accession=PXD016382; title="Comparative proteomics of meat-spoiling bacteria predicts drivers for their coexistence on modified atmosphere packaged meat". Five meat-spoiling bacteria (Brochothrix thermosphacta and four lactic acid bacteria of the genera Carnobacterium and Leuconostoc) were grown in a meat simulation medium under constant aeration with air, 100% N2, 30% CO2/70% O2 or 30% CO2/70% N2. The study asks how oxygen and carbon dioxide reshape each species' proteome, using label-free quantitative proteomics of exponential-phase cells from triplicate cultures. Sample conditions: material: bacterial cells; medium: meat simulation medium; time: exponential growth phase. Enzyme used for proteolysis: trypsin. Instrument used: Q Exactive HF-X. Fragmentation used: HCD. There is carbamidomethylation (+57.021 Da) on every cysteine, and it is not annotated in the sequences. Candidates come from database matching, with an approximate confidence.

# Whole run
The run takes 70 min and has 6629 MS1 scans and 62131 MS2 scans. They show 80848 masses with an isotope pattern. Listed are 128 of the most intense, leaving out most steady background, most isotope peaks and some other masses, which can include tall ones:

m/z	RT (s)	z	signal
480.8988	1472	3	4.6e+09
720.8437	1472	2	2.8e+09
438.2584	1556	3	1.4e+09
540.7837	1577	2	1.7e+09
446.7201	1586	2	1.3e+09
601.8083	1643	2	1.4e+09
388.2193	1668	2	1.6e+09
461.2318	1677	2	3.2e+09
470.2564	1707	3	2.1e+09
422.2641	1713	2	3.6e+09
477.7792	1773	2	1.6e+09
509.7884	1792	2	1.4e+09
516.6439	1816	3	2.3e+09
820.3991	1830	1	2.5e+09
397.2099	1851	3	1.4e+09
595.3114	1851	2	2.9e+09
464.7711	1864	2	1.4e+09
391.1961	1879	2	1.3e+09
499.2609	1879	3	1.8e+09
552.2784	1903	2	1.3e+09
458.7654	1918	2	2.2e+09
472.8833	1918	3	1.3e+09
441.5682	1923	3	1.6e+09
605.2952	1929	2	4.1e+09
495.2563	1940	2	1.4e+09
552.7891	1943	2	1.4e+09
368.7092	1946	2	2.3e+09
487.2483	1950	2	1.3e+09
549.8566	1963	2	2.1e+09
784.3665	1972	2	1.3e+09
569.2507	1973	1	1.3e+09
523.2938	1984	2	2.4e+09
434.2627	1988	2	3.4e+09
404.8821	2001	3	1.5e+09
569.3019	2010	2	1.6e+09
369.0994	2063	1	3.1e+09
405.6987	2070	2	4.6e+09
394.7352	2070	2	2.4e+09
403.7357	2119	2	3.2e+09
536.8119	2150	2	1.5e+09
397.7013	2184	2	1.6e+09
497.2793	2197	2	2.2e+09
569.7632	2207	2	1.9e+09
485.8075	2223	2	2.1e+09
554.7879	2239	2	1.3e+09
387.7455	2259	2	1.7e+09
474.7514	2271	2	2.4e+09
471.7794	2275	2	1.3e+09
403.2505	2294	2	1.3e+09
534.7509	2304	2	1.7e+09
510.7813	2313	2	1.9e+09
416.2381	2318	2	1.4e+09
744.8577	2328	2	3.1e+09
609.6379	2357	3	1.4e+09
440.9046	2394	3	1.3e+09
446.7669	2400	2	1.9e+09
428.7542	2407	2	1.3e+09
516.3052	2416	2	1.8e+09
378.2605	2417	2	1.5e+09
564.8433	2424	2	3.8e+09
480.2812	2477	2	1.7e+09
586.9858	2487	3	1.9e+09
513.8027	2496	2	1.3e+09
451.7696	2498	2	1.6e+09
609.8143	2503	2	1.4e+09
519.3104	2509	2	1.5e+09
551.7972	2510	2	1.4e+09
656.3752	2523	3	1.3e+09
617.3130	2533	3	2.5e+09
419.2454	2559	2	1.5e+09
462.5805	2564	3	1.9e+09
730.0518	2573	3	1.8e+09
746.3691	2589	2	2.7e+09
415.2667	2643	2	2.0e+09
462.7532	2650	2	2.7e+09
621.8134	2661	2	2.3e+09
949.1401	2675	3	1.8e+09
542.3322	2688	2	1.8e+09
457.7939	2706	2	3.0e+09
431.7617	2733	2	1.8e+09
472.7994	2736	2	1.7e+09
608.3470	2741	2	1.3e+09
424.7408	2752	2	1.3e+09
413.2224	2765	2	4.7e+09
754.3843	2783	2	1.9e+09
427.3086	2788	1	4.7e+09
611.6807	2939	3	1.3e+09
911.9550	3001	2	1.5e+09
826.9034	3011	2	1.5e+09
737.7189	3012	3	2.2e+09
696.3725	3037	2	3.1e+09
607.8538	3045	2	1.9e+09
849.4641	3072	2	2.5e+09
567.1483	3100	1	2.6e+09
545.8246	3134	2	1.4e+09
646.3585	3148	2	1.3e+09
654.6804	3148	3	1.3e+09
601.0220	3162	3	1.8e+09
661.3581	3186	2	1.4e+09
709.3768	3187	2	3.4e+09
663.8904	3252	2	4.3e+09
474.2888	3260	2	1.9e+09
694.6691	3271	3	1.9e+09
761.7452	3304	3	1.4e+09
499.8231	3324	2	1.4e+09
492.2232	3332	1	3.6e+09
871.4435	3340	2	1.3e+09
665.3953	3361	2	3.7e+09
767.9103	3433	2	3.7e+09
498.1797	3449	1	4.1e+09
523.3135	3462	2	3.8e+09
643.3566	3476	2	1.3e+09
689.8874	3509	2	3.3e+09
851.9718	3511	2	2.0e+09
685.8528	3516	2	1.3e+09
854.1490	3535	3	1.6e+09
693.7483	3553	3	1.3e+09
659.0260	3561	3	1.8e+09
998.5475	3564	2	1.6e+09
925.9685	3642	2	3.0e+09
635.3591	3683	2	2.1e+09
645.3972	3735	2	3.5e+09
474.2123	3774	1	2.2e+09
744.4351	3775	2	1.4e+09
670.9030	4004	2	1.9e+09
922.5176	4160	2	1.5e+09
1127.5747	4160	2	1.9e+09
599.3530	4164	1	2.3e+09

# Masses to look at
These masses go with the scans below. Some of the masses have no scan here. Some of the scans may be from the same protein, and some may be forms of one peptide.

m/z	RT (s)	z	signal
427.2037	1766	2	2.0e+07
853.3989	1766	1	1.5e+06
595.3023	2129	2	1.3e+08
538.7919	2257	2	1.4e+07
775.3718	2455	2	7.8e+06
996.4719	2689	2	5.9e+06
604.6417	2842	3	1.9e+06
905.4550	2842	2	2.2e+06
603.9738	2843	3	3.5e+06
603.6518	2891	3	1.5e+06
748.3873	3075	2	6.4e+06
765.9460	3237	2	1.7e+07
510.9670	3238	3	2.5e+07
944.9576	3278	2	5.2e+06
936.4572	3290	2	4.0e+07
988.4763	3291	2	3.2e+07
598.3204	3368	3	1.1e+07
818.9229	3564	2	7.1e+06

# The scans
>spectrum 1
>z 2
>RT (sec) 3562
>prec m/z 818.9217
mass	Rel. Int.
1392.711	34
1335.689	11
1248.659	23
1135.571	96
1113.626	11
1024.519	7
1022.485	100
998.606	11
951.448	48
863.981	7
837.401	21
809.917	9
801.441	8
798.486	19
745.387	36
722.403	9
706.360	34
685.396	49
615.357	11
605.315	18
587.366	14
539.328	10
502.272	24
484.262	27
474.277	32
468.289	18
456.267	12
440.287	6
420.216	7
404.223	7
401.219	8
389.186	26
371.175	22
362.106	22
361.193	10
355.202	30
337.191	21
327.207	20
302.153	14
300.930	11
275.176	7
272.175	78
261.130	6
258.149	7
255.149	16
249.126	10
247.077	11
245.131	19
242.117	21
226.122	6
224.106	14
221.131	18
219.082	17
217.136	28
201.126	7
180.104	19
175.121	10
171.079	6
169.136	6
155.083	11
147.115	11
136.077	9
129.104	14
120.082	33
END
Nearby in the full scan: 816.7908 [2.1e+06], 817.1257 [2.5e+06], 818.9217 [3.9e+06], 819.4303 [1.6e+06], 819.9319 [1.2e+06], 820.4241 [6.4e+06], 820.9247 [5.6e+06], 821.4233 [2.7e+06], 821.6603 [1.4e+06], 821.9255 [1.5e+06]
Peak identities: 175.121 is y_1, 272.175 is y_2, 401.219 is y_3, 605.315 is y_5, 706.360 is y_6, 837.401 is y_7, 951.448 is y_8, 1022.485 is y_9, 1135.571 is y_10, 1248.659 is y_11, 1335.689 is y_12, 1392.711 is y_13, 745.387 is y_14(2+), 245.131 is b_2, 302.153 is b_3, 389.186 is b_4, 502.272 is b_5, 615.357 is b_6, 255.149 is y_2-17, 371.175 is b_4-18, 484.262 is b_5-18, 217.136 is a_2, 361.193 is a_4, 474.277 is a_5, 587.366 is a_6, 809.917 is parent-18(2+), 155.083 is int(PG), 201.126 is int(SI), 224.106 is int(PGS-18), 242.117 is int(PGS), 258.149 is int(GSI), 355.202 is int(PGSI), 468.289 is int(PGSII), 539.328 is int(PGSIIA), 120.082 is imm(F)
Rank 1: FPGSIIANMTGFEPR (high, 99%)

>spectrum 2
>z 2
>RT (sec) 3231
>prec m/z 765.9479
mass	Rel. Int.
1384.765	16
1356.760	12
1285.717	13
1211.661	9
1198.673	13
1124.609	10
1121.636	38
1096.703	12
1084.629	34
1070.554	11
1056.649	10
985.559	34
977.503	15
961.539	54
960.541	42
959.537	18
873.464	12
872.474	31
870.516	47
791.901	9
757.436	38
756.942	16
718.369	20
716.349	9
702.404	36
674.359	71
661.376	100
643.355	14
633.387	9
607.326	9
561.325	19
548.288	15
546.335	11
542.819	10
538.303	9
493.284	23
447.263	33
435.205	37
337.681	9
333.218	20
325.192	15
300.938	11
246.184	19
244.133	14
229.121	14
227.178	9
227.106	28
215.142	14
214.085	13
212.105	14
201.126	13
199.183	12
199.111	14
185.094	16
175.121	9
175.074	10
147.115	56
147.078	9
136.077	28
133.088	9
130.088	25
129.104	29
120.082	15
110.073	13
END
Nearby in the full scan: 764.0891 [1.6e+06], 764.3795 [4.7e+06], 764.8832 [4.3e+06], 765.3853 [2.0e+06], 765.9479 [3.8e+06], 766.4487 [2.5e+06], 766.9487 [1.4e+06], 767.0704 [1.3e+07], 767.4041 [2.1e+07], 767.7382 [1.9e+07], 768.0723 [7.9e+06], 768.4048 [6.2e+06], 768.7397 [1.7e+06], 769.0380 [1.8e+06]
Peak identities: 147.115 is y_1, 246.184 is y_2, 333.218 is y_3, 447.263 is y_4, 546.335 is y_5, 870.516 is y_8, 435.205 is b_3, 548.288 is b_4, 661.376 is b_5, 872.474 is b_7, 985.559 is b_8, 493.284 is b_8(2+), 1084.629 is b_9, 542.819 is b_9(2+), 1198.673 is b_10, 1285.717 is b_11, 643.355 is b_11(2+), 1384.765 is b_12, 129.104 is y_1-18, 130.088 is y_1-17, 1356.760 is y_12-18, 756.942 is parent-18(2+), 757.436 is parent-17(2+), 199.183 is int(LI-28), 201.126 is int(DL-28), 212.105 is int(PN), 227.178 is int(LI), 229.121 is int(DL), 325.192 is int(IPN), 538.303 is int(PNLVN), 136.077 is imm(Y)
Rank 1: RYDLIPNLVNSVK (high, 99%)

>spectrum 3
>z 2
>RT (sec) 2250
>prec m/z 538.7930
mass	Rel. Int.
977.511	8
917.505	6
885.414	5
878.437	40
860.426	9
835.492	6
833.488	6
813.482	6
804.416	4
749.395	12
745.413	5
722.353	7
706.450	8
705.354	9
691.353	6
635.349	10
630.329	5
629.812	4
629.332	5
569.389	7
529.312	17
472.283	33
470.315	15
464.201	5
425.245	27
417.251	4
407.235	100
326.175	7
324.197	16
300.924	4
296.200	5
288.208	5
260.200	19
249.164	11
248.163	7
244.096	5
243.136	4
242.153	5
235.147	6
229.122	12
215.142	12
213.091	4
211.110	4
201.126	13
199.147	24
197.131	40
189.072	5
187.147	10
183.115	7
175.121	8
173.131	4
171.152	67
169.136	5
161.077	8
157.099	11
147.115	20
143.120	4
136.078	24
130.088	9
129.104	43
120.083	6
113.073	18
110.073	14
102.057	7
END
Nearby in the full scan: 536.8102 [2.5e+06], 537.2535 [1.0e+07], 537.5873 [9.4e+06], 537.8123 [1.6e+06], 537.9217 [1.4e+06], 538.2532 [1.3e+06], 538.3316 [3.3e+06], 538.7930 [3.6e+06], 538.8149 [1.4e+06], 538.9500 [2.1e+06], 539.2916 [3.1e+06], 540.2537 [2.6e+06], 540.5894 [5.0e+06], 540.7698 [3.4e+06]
Peak identities: 147.115 is y_1, 260.200 is y_2, 472.283 is y_4, 635.349 is y_5, 749.395 is y_6, 878.437 is y_7, 977.511 is y_8, 199.147 is b_2, 129.104 is y_1-18, 130.088 is y_1-17, 860.426 is y_7-18, 171.152 is a_2, 326.175 is int(PDL), 102.057 is imm(E), 136.078 is imm(Y)
Rank 1: VVENYPDLK (high, 99%)

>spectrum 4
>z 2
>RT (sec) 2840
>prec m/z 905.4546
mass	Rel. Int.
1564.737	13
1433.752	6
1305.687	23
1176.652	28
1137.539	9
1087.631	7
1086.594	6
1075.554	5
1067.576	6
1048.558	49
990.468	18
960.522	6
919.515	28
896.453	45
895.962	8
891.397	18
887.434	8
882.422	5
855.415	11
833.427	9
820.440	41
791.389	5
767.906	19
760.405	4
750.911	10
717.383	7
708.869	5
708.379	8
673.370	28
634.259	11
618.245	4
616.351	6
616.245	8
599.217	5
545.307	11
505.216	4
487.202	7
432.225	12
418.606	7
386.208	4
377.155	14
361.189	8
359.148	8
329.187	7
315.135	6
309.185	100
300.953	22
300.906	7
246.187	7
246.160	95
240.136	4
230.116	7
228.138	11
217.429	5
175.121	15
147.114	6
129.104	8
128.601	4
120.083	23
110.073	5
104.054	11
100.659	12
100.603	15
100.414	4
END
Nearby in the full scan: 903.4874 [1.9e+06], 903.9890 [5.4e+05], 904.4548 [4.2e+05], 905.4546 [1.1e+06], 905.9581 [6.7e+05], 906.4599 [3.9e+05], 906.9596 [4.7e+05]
Peak identities: 175.121 is y_1, 246.160 is y_2, 361.189 is y_3, 432.225 is y_4, 545.307 is y_5, 616.351 is y_6, 673.370 is y_7, 820.440 is y_8, 919.515 is y_9, 1048.558 is y_10, 1176.652 is y_11, 1305.687 is y_12, 1433.752 is y_13, 717.383 is y_13(2+), 767.906 is y_14(2+), 833.427 is y_15(2+), 377.155 is b_4, 505.216 is b_5, 634.259 is b_6, 891.397 is b_8, 990.468 is b_9, 1137.539 is b_10, 1564.737 is b_15, 708.379 is y_13-18(2+), 708.869 is y_13-17(2+), 359.148 is b_4-18, 487.202 is b_5-18, 616.245 is b_6-18, 896.453 is parent-18(2+), 230.116 is int(TQ), 386.208 is int(QEK), 104.054 is imm(M), 120.083 is imm(F)
Rank 1: GSMTQEKEVFGAIADAR (high, 99%)

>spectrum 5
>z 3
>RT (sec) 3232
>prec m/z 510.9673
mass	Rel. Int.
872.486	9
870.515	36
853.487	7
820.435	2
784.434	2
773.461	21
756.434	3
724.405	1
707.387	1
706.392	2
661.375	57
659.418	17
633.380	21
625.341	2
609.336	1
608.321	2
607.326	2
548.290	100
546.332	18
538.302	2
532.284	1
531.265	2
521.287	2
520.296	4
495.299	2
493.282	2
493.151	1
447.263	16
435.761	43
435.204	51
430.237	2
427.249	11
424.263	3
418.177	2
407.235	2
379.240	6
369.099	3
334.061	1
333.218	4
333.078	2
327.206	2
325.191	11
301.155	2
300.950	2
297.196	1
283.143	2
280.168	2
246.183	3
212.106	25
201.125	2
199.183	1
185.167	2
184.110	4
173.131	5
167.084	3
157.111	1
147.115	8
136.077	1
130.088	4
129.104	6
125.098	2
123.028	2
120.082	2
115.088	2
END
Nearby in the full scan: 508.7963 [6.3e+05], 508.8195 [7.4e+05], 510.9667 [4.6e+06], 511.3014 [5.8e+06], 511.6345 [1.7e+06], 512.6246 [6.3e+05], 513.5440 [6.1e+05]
The same neutral mass as scan 2, at another charge and at about the same time. Shared peaks include scan 2's b_5, b_8(2+), y_1, y_2, y_3, y_4, y_5 and y_8.
Peak identities: 147.115 is y_1, 246.183 is y_2, 333.218 is y_3, 447.263 is y_4, 546.332 is y_5, 659.418 is y_6, 773.461 is y_7, 870.515 is y_8, 435.761 is y_8(2+), 435.204 is b_3, 548.290 is b_4, 661.375 is b_5, 493.282 is b_8(2+), 129.104 is y_1-18, 130.088 is y_1-17, 430.237 is y_4-17, 756.434 is y_7-17, 853.487 is y_8-17, 427.249 is y_8-17(2+), 418.177 is b_3-17, 531.265 is b_4-17, 520.296 is a_4, 633.380 is a_5, 184.110 is int(PN-28), 212.106 is int(PN), 283.143 is int(VNS-18), 301.155 is int(VNS), 325.191 is int(IPN), 327.206 is int(NLV), 424.263 is int(PNLV), 538.302 is int(PNLVN), 625.341 is int(PNLVNS), 136.077 is imm(Y)
Rank 1: RYDLIPNLVNSVK (high, 99%)

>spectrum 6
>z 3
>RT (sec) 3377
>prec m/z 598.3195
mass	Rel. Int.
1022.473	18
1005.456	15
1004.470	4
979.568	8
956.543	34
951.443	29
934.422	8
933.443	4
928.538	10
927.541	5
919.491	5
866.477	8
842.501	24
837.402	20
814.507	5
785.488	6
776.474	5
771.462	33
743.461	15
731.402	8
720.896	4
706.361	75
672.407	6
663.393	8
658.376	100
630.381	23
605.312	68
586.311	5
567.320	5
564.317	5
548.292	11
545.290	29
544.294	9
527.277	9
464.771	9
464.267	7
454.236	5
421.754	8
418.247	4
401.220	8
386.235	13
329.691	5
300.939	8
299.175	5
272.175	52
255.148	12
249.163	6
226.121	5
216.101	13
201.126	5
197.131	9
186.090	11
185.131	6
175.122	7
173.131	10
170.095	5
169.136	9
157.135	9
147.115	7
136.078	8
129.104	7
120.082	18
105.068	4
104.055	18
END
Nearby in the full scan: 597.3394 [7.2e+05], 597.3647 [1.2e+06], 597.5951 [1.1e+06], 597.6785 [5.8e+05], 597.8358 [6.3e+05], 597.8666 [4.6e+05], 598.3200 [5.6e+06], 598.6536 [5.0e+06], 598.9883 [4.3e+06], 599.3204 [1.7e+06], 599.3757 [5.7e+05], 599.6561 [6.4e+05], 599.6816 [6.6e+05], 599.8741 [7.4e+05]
Compared with scan 1, this peptide measures about 156.11 Da heavier. The peaks in common include that scan's y_1, y_2, y_3, y_5, y_6, y_7 and y_8. Moved by the same mass: scan 1's b_4 to 545.290 (b_5 here), b_5 to 658.376 (b_6 here), b_6 to 771.462 (b_7 here).
Peak identities: 175.122 is y_1, 272.175 is y_2, 401.220 is y_3, 548.292 is y_4, 605.312 is y_5, 706.361 is y_6, 837.402 is y_7, 951.443 is y_8, 545.290 is b_5, 658.376 is b_6, 329.691 is b_6(2+), 771.462 is b_7, 386.235 is b_7(2+), 842.501 is b_8, 421.754 is b_8(2+), 956.543 is b_9, 544.294 is b_10(2+), 255.148 is y_2-17, 933.443 is y_8-18, 934.422 is y_8-17, 1004.470 is y_9-18, 1005.456 is y_9-17, 527.277 is b_5-18, 586.311 is b_11-17(2+), 630.381 is a_6, 743.461 is a_7, 814.507 is a_8, 157.135 is int(IA-28), 173.131 is int(SI-28), 185.131 is int(IA), 186.090 is int(AN), 201.126 is int(SI), 299.175 is int(IAN), 104.055 is imm(M), 120.082 is imm(F)
Rank 1: RFPGSIIANMTGFEPR (high, 99%)

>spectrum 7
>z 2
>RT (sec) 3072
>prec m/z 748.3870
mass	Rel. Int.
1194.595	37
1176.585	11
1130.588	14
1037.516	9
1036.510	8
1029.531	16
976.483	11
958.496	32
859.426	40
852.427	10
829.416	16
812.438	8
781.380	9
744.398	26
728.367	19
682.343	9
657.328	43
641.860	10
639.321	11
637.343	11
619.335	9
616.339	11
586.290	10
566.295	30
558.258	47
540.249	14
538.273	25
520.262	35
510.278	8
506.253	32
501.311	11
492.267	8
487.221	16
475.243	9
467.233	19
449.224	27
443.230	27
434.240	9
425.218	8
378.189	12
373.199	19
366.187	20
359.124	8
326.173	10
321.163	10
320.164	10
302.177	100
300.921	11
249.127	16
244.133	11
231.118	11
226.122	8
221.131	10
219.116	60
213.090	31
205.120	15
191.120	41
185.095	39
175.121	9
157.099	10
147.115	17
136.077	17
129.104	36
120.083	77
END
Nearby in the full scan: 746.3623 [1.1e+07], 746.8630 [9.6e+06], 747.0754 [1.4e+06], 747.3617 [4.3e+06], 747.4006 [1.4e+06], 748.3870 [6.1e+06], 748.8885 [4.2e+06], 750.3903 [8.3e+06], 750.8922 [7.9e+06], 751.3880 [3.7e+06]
Peak identities: 205.120 is y_2, 302.177 is y_3, 501.311 is y_5, 616.339 is y_6, 744.398 is y_8, 859.426 is y_9, 958.496 is y_10, 1029.531 is y_11, 1130.588 is y_12, 219.116 is b_2, 366.187 is b_3, 467.233 is b_4, 538.273 is b_5, 637.343 is b_6, 1194.595 is b_12, 449.224 is b_4-18, 520.262 is b_5-18, 619.335 is b_6-18, 1176.585 is b_12-18, 191.120 is a_2, 510.278 is a_5, 157.099 is int(PS-28), 185.095 is int(PS), 221.131 is int(FT-28), 244.133 is int(DK), 249.127 is int(FT), 320.164 is int(FTA), 359.124 is int(DGAD), 120.083 is imm(F)
Rank 1: AFFTAVDGADKAPSV (high, 99%)

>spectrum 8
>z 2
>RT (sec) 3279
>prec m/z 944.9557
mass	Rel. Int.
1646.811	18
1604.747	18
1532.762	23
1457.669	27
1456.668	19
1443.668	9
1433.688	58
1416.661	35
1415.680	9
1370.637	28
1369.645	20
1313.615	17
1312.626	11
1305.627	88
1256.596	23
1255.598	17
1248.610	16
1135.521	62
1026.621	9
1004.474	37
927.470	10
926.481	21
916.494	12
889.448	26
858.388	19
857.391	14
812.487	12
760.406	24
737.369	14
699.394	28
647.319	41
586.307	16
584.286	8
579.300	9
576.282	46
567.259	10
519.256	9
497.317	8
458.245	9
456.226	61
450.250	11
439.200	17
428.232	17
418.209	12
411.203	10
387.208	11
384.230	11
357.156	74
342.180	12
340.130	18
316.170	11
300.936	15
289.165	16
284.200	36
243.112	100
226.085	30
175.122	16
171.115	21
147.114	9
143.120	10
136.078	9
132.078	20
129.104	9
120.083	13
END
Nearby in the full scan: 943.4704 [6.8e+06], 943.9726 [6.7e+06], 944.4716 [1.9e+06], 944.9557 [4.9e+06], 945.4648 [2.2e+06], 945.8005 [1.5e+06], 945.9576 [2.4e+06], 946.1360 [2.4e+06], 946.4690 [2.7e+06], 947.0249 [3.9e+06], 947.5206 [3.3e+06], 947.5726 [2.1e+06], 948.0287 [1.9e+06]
Peak identities: 175.122 is y_1, 289.165 is y_2, 418.209 is y_3, 519.256 is y_4, 576.282 is y_5, 647.319 is y_6, 760.406 is y_7, 889.448 is y_8, 1004.474 is y_9, 1135.521 is y_10, 1248.610 is y_11, 1305.627 is y_12, 1433.688 is y_13, 1532.762 is y_14, 1646.811 is y_15, 243.112 is b_2, 357.156 is b_3, 456.226 is b_4, 584.286 is b_5, 1415.680 is y_13-18, 1416.661 is y_13-17, 226.085 is b_2-17, 340.130 is b_3-17, 439.200 is b_4-17, 567.259 is b_5-17, 737.369 is b_7-17, 428.232 is a_4, 143.120 is int(GL-28), 171.115 is int(GL), 342.180 is int(QNV)
Rank 1: NQNVQGLMDELAGTENR (high, 99%)

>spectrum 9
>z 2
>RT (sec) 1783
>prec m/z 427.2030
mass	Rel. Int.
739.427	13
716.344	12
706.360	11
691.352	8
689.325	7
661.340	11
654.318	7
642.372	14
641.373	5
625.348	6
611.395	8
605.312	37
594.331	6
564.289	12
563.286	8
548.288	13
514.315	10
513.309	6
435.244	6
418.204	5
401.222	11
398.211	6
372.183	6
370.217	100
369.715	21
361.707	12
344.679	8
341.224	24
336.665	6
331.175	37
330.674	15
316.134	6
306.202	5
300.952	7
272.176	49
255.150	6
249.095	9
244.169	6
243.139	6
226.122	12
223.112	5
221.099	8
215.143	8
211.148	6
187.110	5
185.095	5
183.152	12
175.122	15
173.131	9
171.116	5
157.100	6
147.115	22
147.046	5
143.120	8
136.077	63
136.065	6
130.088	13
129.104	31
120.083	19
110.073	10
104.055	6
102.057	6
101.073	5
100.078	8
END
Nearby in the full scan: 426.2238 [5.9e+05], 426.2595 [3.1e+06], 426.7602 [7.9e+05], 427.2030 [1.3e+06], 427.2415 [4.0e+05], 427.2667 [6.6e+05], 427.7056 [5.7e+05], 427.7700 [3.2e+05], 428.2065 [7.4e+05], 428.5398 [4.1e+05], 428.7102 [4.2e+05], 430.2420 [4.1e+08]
Compared with scan 1, the neutral mass is about 783.44 Da lighter. Shared peaks include that scan's y_1, y_2, y_3, y_5 and y_6.
Peak identities: 175.122 is y_1, 272.176 is y_2, 401.222 is y_3, 548.288 is y_4, 605.312 is y_5, 706.360 is y_6, 249.095 is b_2, 255.150 is y_2-17, 689.325 is y_6-17, 344.679 is y_6-18(2+), 185.095 is b_2-64, 221.099 is a_2, 418.204 is parent-18(2+), 102.057 is imm(E), 104.055 is imm(M), 120.083 is imm(F)
Rank 1: M[Oxidation]TGFEPR (high, 99%)

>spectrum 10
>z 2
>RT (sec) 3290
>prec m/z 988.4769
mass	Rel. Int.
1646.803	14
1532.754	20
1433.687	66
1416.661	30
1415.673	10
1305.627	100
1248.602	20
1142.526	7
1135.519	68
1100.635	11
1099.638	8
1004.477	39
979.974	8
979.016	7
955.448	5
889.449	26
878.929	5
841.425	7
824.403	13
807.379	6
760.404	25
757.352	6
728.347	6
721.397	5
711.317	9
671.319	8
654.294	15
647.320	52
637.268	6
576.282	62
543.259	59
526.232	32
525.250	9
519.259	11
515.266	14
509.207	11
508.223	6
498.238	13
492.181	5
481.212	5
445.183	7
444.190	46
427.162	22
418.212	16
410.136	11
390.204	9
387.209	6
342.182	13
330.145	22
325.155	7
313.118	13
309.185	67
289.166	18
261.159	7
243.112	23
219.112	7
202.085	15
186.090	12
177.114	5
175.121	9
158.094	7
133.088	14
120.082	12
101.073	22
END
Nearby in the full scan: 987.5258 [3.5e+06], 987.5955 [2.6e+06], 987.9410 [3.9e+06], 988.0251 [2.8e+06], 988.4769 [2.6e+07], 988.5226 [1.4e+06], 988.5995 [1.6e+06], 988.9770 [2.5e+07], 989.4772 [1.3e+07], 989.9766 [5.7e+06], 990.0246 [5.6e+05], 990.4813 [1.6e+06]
Against scan 8, this peptide measures about 87.04 Da heavier. The peaks in common include that scan's y_8, y_9, y_10, y_11, y_12, y_13, y_14 and y_15. Moved by the same mass: scan 8's b_3 to 444.190 (b_4 here), b_4 to 543.259 (b_5 here), b_5 to 671.319 (b_6 here).
Peak identities: 175.121 is y_1, 289.166 is y_2, 418.212 is y_3, 519.259 is y_4, 576.282 is y_5, 647.320 is y_6, 760.404 is y_7, 889.449 is y_8, 1004.477 is y_9, 1135.519 is y_10, 1248.602 is y_11, 1305.627 is y_12, 1433.687 is y_13, 1532.754 is y_14, 1646.803 is y_15, 202.085 is b_2, 330.145 is b_3, 444.190 is b_4, 543.259 is b_5, 671.319 is b_6, 728.347 is b_7, 841.425 is b_8, 158.094 is y_1-17, 1415.673 is y_13-18, 1416.661 is y_13-17, 878.929 is y_16-18(2+), 313.118 is b_3-17, 427.162 is b_4-17, 525.250 is b_5-18, 526.232 is b_5-17, 654.294 is b_6-17, 711.317 is b_7-17, 824.403 is b_8-17, 955.448 is b_9-17, 515.266 is a_5, 186.090 is int(QG), 243.112 is int(NQ), 342.182 is int(QNV), 101.073 is imm(Q)
Rank 1: SNQNVQGLMDELAGTENR (high, 99%)

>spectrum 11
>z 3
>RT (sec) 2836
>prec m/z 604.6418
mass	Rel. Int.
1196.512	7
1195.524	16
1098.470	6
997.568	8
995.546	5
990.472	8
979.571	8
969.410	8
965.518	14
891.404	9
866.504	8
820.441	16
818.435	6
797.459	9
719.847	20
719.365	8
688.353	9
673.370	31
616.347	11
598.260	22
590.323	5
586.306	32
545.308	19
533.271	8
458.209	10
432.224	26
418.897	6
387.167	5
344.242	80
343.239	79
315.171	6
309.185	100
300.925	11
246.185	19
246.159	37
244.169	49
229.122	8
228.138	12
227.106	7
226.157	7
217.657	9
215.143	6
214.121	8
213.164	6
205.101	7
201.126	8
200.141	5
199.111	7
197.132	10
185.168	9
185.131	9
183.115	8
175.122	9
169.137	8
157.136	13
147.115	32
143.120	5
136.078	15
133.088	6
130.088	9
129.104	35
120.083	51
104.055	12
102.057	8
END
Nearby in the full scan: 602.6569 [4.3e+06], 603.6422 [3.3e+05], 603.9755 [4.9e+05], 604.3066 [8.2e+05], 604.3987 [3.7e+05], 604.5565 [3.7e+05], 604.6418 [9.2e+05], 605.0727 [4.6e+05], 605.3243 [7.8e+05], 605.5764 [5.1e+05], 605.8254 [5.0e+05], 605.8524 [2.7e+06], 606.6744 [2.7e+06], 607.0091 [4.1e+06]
Peak identities: 175.122 is y_1, 246.159 is y_2, 432.224 is y_4, 545.308 is y_5, 616.347 is y_6, 673.370 is y_7, 820.441 is y_8, 891.404 is b_8, 990.472 is b_9, 102.057 is imm(E), 104.055 is imm(M), 120.083 is imm(F)
Rank 1: GSMTQEKEVFGAIADAR at M+2 (high, 99%)

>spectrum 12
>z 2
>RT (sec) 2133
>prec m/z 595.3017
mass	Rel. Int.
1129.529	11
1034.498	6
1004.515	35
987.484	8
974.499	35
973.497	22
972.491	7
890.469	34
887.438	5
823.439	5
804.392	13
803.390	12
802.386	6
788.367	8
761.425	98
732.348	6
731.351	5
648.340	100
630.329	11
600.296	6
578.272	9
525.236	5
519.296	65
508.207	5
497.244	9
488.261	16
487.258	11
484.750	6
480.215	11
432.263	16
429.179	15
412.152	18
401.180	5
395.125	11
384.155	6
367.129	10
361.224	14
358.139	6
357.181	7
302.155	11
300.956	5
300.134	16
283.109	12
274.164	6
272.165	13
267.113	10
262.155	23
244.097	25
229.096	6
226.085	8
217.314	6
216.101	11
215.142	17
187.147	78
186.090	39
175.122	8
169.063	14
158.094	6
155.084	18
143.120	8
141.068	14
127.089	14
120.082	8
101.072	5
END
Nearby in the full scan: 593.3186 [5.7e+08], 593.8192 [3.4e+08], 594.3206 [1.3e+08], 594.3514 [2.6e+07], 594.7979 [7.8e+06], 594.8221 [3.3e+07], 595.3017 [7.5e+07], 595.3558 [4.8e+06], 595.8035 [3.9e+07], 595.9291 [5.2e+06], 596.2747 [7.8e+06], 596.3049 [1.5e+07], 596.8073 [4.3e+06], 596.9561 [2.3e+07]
Peak identities: 175.122 is y_1, 262.155 is y_2, 361.224 is y_3, 432.263 is y_4, 519.296 is y_5, 648.340 is y_6, 761.425 is y_7, 890.469 is y_8, 1004.515 is y_9, 186.090 is b_2, 300.134 is b_3, 429.179 is b_4, 630.329 is y_6-18, 987.484 is y_9-17, 169.063 is b_2-17, 283.109 is b_3-17, 412.152 is b_4-17, 525.236 is b_5-17, 158.094 is a_2, 216.101 is int(NE-28), 226.085 is int(NE-18), 229.096 is int(NN), 244.097 is int(NE), 357.181 is int(NEL), 358.139 is int(NNE)
Rank 1: ANNELESAVSR (high, 99%)

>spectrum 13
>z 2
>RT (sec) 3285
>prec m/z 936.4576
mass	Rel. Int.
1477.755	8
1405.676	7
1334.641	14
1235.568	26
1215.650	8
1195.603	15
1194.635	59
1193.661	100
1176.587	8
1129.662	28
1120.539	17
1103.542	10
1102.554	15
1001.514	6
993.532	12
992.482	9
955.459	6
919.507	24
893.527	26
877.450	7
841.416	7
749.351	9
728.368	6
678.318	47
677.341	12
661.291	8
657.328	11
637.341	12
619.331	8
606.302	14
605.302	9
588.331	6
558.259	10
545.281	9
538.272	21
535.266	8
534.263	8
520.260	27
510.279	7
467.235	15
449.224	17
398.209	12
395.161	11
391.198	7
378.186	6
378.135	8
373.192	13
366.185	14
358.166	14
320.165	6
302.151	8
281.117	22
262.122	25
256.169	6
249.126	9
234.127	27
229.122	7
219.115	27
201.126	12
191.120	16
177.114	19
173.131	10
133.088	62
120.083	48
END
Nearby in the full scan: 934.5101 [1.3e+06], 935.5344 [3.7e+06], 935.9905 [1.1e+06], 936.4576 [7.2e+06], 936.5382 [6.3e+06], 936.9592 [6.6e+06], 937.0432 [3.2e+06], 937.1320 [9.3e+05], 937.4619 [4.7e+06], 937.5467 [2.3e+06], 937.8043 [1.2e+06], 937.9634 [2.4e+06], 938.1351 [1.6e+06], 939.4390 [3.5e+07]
Compared with scan 7, the neutral mass is about 376.14 Da heavier. The peaks in common include scan 7's b_2, b_3, b_4, b_5 and b_6. Moved by the same mass: that scan's y_3 to 678.318 (y_6 here), y_5 to 877.450 (y_8 here), y_6 to 992.482 (y_9 here), y_8 to 1120.539 (y_11 here), y_9 to 1235.568 (y_12 here).
Peak identities: 281.117 is y_2, 395.161 is y_3, 678.318 is y_6, 749.351 is y_7, 877.450 is y_8, 992.482 is y_9, 1120.539 is y_11, 1235.568 is y_12, 1334.641 is y_13, 1405.676 is y_14, 219.115 is b_2, 366.185 is b_3, 467.235 is b_4, 538.272 is b_5, 637.341 is b_6, 1477.755 is b_15, 378.135 is y_3-17, 661.291 is y_6-17, 449.224 is b_4-18, 520.260 is b_5-18, 619.331 is b_6-18, 1176.587 is b_12-18, 191.120 is a_2, 510.279 is a_5, 320.165 is int(FTA), 398.209 is int(PSVN), 545.281 is int(PSVNF), 120.083 is imm(F)
Rank 1: AFFTAVDGADKAPSVNFD (high, 99%)
Likely co-fragmented peptide: DLEVAQLTDENANVALR (2+, m/z 935.99): 229.122 is b_2, 358.166 is b_3, 1001.514 is y_9, 1102.554 is y_10, 1215.650 is y_11

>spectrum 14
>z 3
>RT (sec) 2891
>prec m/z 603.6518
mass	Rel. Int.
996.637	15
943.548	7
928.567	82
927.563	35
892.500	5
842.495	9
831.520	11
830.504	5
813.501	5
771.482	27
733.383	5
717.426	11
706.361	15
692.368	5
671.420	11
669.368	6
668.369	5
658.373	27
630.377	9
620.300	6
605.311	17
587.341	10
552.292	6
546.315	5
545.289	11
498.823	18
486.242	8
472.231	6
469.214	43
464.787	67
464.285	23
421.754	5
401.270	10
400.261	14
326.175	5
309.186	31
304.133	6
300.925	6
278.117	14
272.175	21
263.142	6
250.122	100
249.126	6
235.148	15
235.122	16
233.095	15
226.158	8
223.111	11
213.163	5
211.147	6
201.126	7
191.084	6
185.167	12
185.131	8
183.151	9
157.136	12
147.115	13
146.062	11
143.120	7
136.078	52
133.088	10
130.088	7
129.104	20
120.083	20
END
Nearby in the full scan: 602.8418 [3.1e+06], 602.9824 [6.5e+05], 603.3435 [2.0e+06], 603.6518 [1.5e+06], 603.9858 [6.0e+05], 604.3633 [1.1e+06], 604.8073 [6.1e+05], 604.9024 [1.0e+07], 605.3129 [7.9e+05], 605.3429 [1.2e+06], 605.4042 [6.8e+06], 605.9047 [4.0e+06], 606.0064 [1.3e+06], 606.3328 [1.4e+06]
Relative to scan 6, this peptide measures about 16.00 Da heavier. Shared peaks include that scan's b_5, b_6, b_8, b_8(2+), y_2, y_5 and y_6. Moved by the same mass, divided by the ion's charge: scan 6's b_10(2+) to 552.292.
Peak identities: 272.175 is y_2, 605.311 is y_5, 706.361 is y_6, 545.289 is b_5, 658.373 is b_6, 842.495 is b_8, 421.754 is b_8(2+), 552.292 is b_10(2+), 630.377 is a_6, 120.083 is imm(F)
Rank 1: RFPGSIIANM[Oxidation]TGFEPR (fairly high, 90%)

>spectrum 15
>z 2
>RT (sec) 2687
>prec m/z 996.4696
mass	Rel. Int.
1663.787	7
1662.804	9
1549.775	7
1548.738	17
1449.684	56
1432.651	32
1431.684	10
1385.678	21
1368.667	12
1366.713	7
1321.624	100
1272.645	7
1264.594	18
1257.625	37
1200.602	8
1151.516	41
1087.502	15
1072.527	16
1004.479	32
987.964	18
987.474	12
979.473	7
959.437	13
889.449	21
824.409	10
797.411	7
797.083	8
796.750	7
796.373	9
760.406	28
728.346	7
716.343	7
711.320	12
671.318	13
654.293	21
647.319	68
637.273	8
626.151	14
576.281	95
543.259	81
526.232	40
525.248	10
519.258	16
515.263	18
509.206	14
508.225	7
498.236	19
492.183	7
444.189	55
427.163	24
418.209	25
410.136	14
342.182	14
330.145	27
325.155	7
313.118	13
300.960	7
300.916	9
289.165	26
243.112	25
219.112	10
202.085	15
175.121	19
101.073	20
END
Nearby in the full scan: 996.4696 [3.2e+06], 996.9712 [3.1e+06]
Relative to scan 10, the neutral mass is about 15.99 Da heavier. The peaks in common include scan 10's y_2, y_3, y_4, y_5, y_6, y_7, y_8 and y_9. Moved by the same mass: scan 10's y_10 to 1151.516, y_11 to 1264.594, y_12 to 1321.624, y_13 to 1449.684, y_15 to 1662.804.
Peak identities: 175.121 is y_1, 289.165 is y_2, 418.209 is y_3, 519.258 is y_4, 576.281 is y_5, 647.319 is y_6, 760.406 is y_7, 889.449 is y_8, 1004.479 is y_9, 1151.516 is y_10, 1264.594 is y_11, 1321.624 is y_12, 1449.684 is y_13, 1662.804 is y_15, 202.085 is b_2, 330.145 is b_3, 444.189 is b_4, 543.259 is b_5, 671.318 is b_6, 728.346 is b_7, 1200.602 is y_11-64, 1257.625 is y_12-64, 1385.678 is y_13-64, 1431.684 is y_13-18, 1432.651 is y_13-17, 716.343 is y_13-18(2+), 313.118 is b_3-17, 427.163 is b_4-17, 525.248 is b_5-18, 526.232 is b_5-17, 654.293 is b_6-17, 711.320 is b_7-17, 515.263 is a_5, 987.474 is parent-18(2+), 987.964 is parent-17(2+), 243.112 is int(NQ), 342.182 is int(QNV), 101.073 is imm(Q)
Rank 1: SNQNVQGLM[Oxidation]DELAGTENR (high, 99%)

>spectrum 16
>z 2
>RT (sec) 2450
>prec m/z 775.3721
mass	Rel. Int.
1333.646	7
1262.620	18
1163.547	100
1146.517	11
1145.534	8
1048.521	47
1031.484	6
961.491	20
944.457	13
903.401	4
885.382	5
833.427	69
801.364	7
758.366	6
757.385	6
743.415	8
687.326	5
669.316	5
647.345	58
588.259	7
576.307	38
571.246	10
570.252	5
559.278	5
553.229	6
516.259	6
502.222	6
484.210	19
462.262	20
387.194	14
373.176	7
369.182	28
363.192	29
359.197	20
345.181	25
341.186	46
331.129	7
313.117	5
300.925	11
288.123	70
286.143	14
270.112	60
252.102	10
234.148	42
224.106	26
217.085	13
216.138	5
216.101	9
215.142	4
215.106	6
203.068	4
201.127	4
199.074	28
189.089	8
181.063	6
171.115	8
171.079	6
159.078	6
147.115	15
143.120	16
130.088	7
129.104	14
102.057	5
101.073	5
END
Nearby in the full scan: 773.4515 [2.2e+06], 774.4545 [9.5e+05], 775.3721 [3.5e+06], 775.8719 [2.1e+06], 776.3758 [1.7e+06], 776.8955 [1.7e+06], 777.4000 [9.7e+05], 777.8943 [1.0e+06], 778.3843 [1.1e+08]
Peak identities: 147.115 is y_1, 234.148 is y_2, 363.192 is y_3, 462.262 is y_4, 576.307 is y_5, 647.345 is y_6, 833.427 is y_7, 961.491 is y_8, 1048.521 is y_9, 1163.547 is y_10, 1262.620 is y_11, 1333.646 is y_12, 217.085 is b_2, 288.123 is b_3, 387.194 is b_4, 502.222 is b_5, 903.401 is b_8, 129.104 is y_1-18, 130.088 is y_1-17, 216.138 is y_2-18, 345.181 is y_3-18, 559.278 is y_5-17, 944.457 is y_8-17, 1031.484 is y_9-17, 1145.534 is y_10-18, 1146.517 is y_10-17, 199.074 is b_2-18, 270.112 is b_3-18, 369.182 is b_4-18, 484.210 is b_5-18, 571.246 is b_6-18, 885.382 is b_8-18, 102.057 is a_1, 189.089 is a_2, 359.197 is a_4, 143.120 is int(AV-28), 159.078 is int(SA), 171.115 is int(AV), 203.068 is int(DS), 215.106 is int(VD), 216.101 is int(SQ), 286.143 is int(AVD), 313.117 is int(DSQ-18), 331.129 is int(DSQ), 373.176 is int(SAVD), 101.073 is imm(Q)
Rank 1: ESAVDSQWANVESK (high, 99%)

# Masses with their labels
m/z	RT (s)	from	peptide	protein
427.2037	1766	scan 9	M[Oxidation]TGFEPR	LemA family protein (A0AAW9JR53)
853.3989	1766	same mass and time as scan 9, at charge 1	M[Oxidation]TGFEPR	LemA family protein (A0AAW9JR53)
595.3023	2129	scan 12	ANNELESAVSR	LemA family protein (A0AAW9JR53)
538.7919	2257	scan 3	VVENYPDLK	LemA family protein (A0AAW9JR53)
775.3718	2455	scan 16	ESAVDSQWANVESK	LemA family protein (A0AAW9JR53)
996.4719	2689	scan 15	SNQNVQGLM[Oxidation]DELAGTENR	LemA family protein (A0AAW9JR53)
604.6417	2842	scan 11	GSMTQEKEVFGAIADAR at M+2	LemA family protein (A0AAW9JR53)
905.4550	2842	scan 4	GSMTQEKEVFGAIADAR	LemA family protein (A0AAW9JR53)
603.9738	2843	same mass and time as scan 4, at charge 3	GSMTQEKEVFGAIADAR	LemA family protein (A0AAW9JR53)
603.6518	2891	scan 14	RFPGSIIANM[Oxidation]TGFEPR	LemA family protein (A0AAW9JR53)
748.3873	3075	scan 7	AFFTAVDGADKAPSV	LemA family protein (A0AAW9JR53)
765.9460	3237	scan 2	RYDLIPNLVNSVK	LemA family protein (A0AAW9JR53)
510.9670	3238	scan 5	RYDLIPNLVNSVK	LemA family protein (A0AAW9JR53)
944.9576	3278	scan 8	NQNVQGLMDELAGTENR	LemA family protein (A0AAW9JR53)
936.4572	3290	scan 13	AFFTAVDGADKAPSVNFD	LemA family protein (A0AAW9JR53)
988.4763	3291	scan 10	SNQNVQGLMDELAGTENR	LemA family protein (A0AAW9JR53)
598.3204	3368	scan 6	RFPGSIIANMTGFEPR	LemA family protein (A0AAW9JR53)
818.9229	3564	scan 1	FPGSIIANMTGFEPR	LemA family protein (A0AAW9JR53)

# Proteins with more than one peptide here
- Scans 1, 2, 3, 4, 5, 6, 7, 8, 9, 10, 11, 12, 13, 14, 15 and 16: 12 peptides of LemA family protein (RAK27_04945, A0AAW9JR53). These scans cover residues 33-46, 50-79, 94-104, 108-134 and 155-188 of its 188 residues.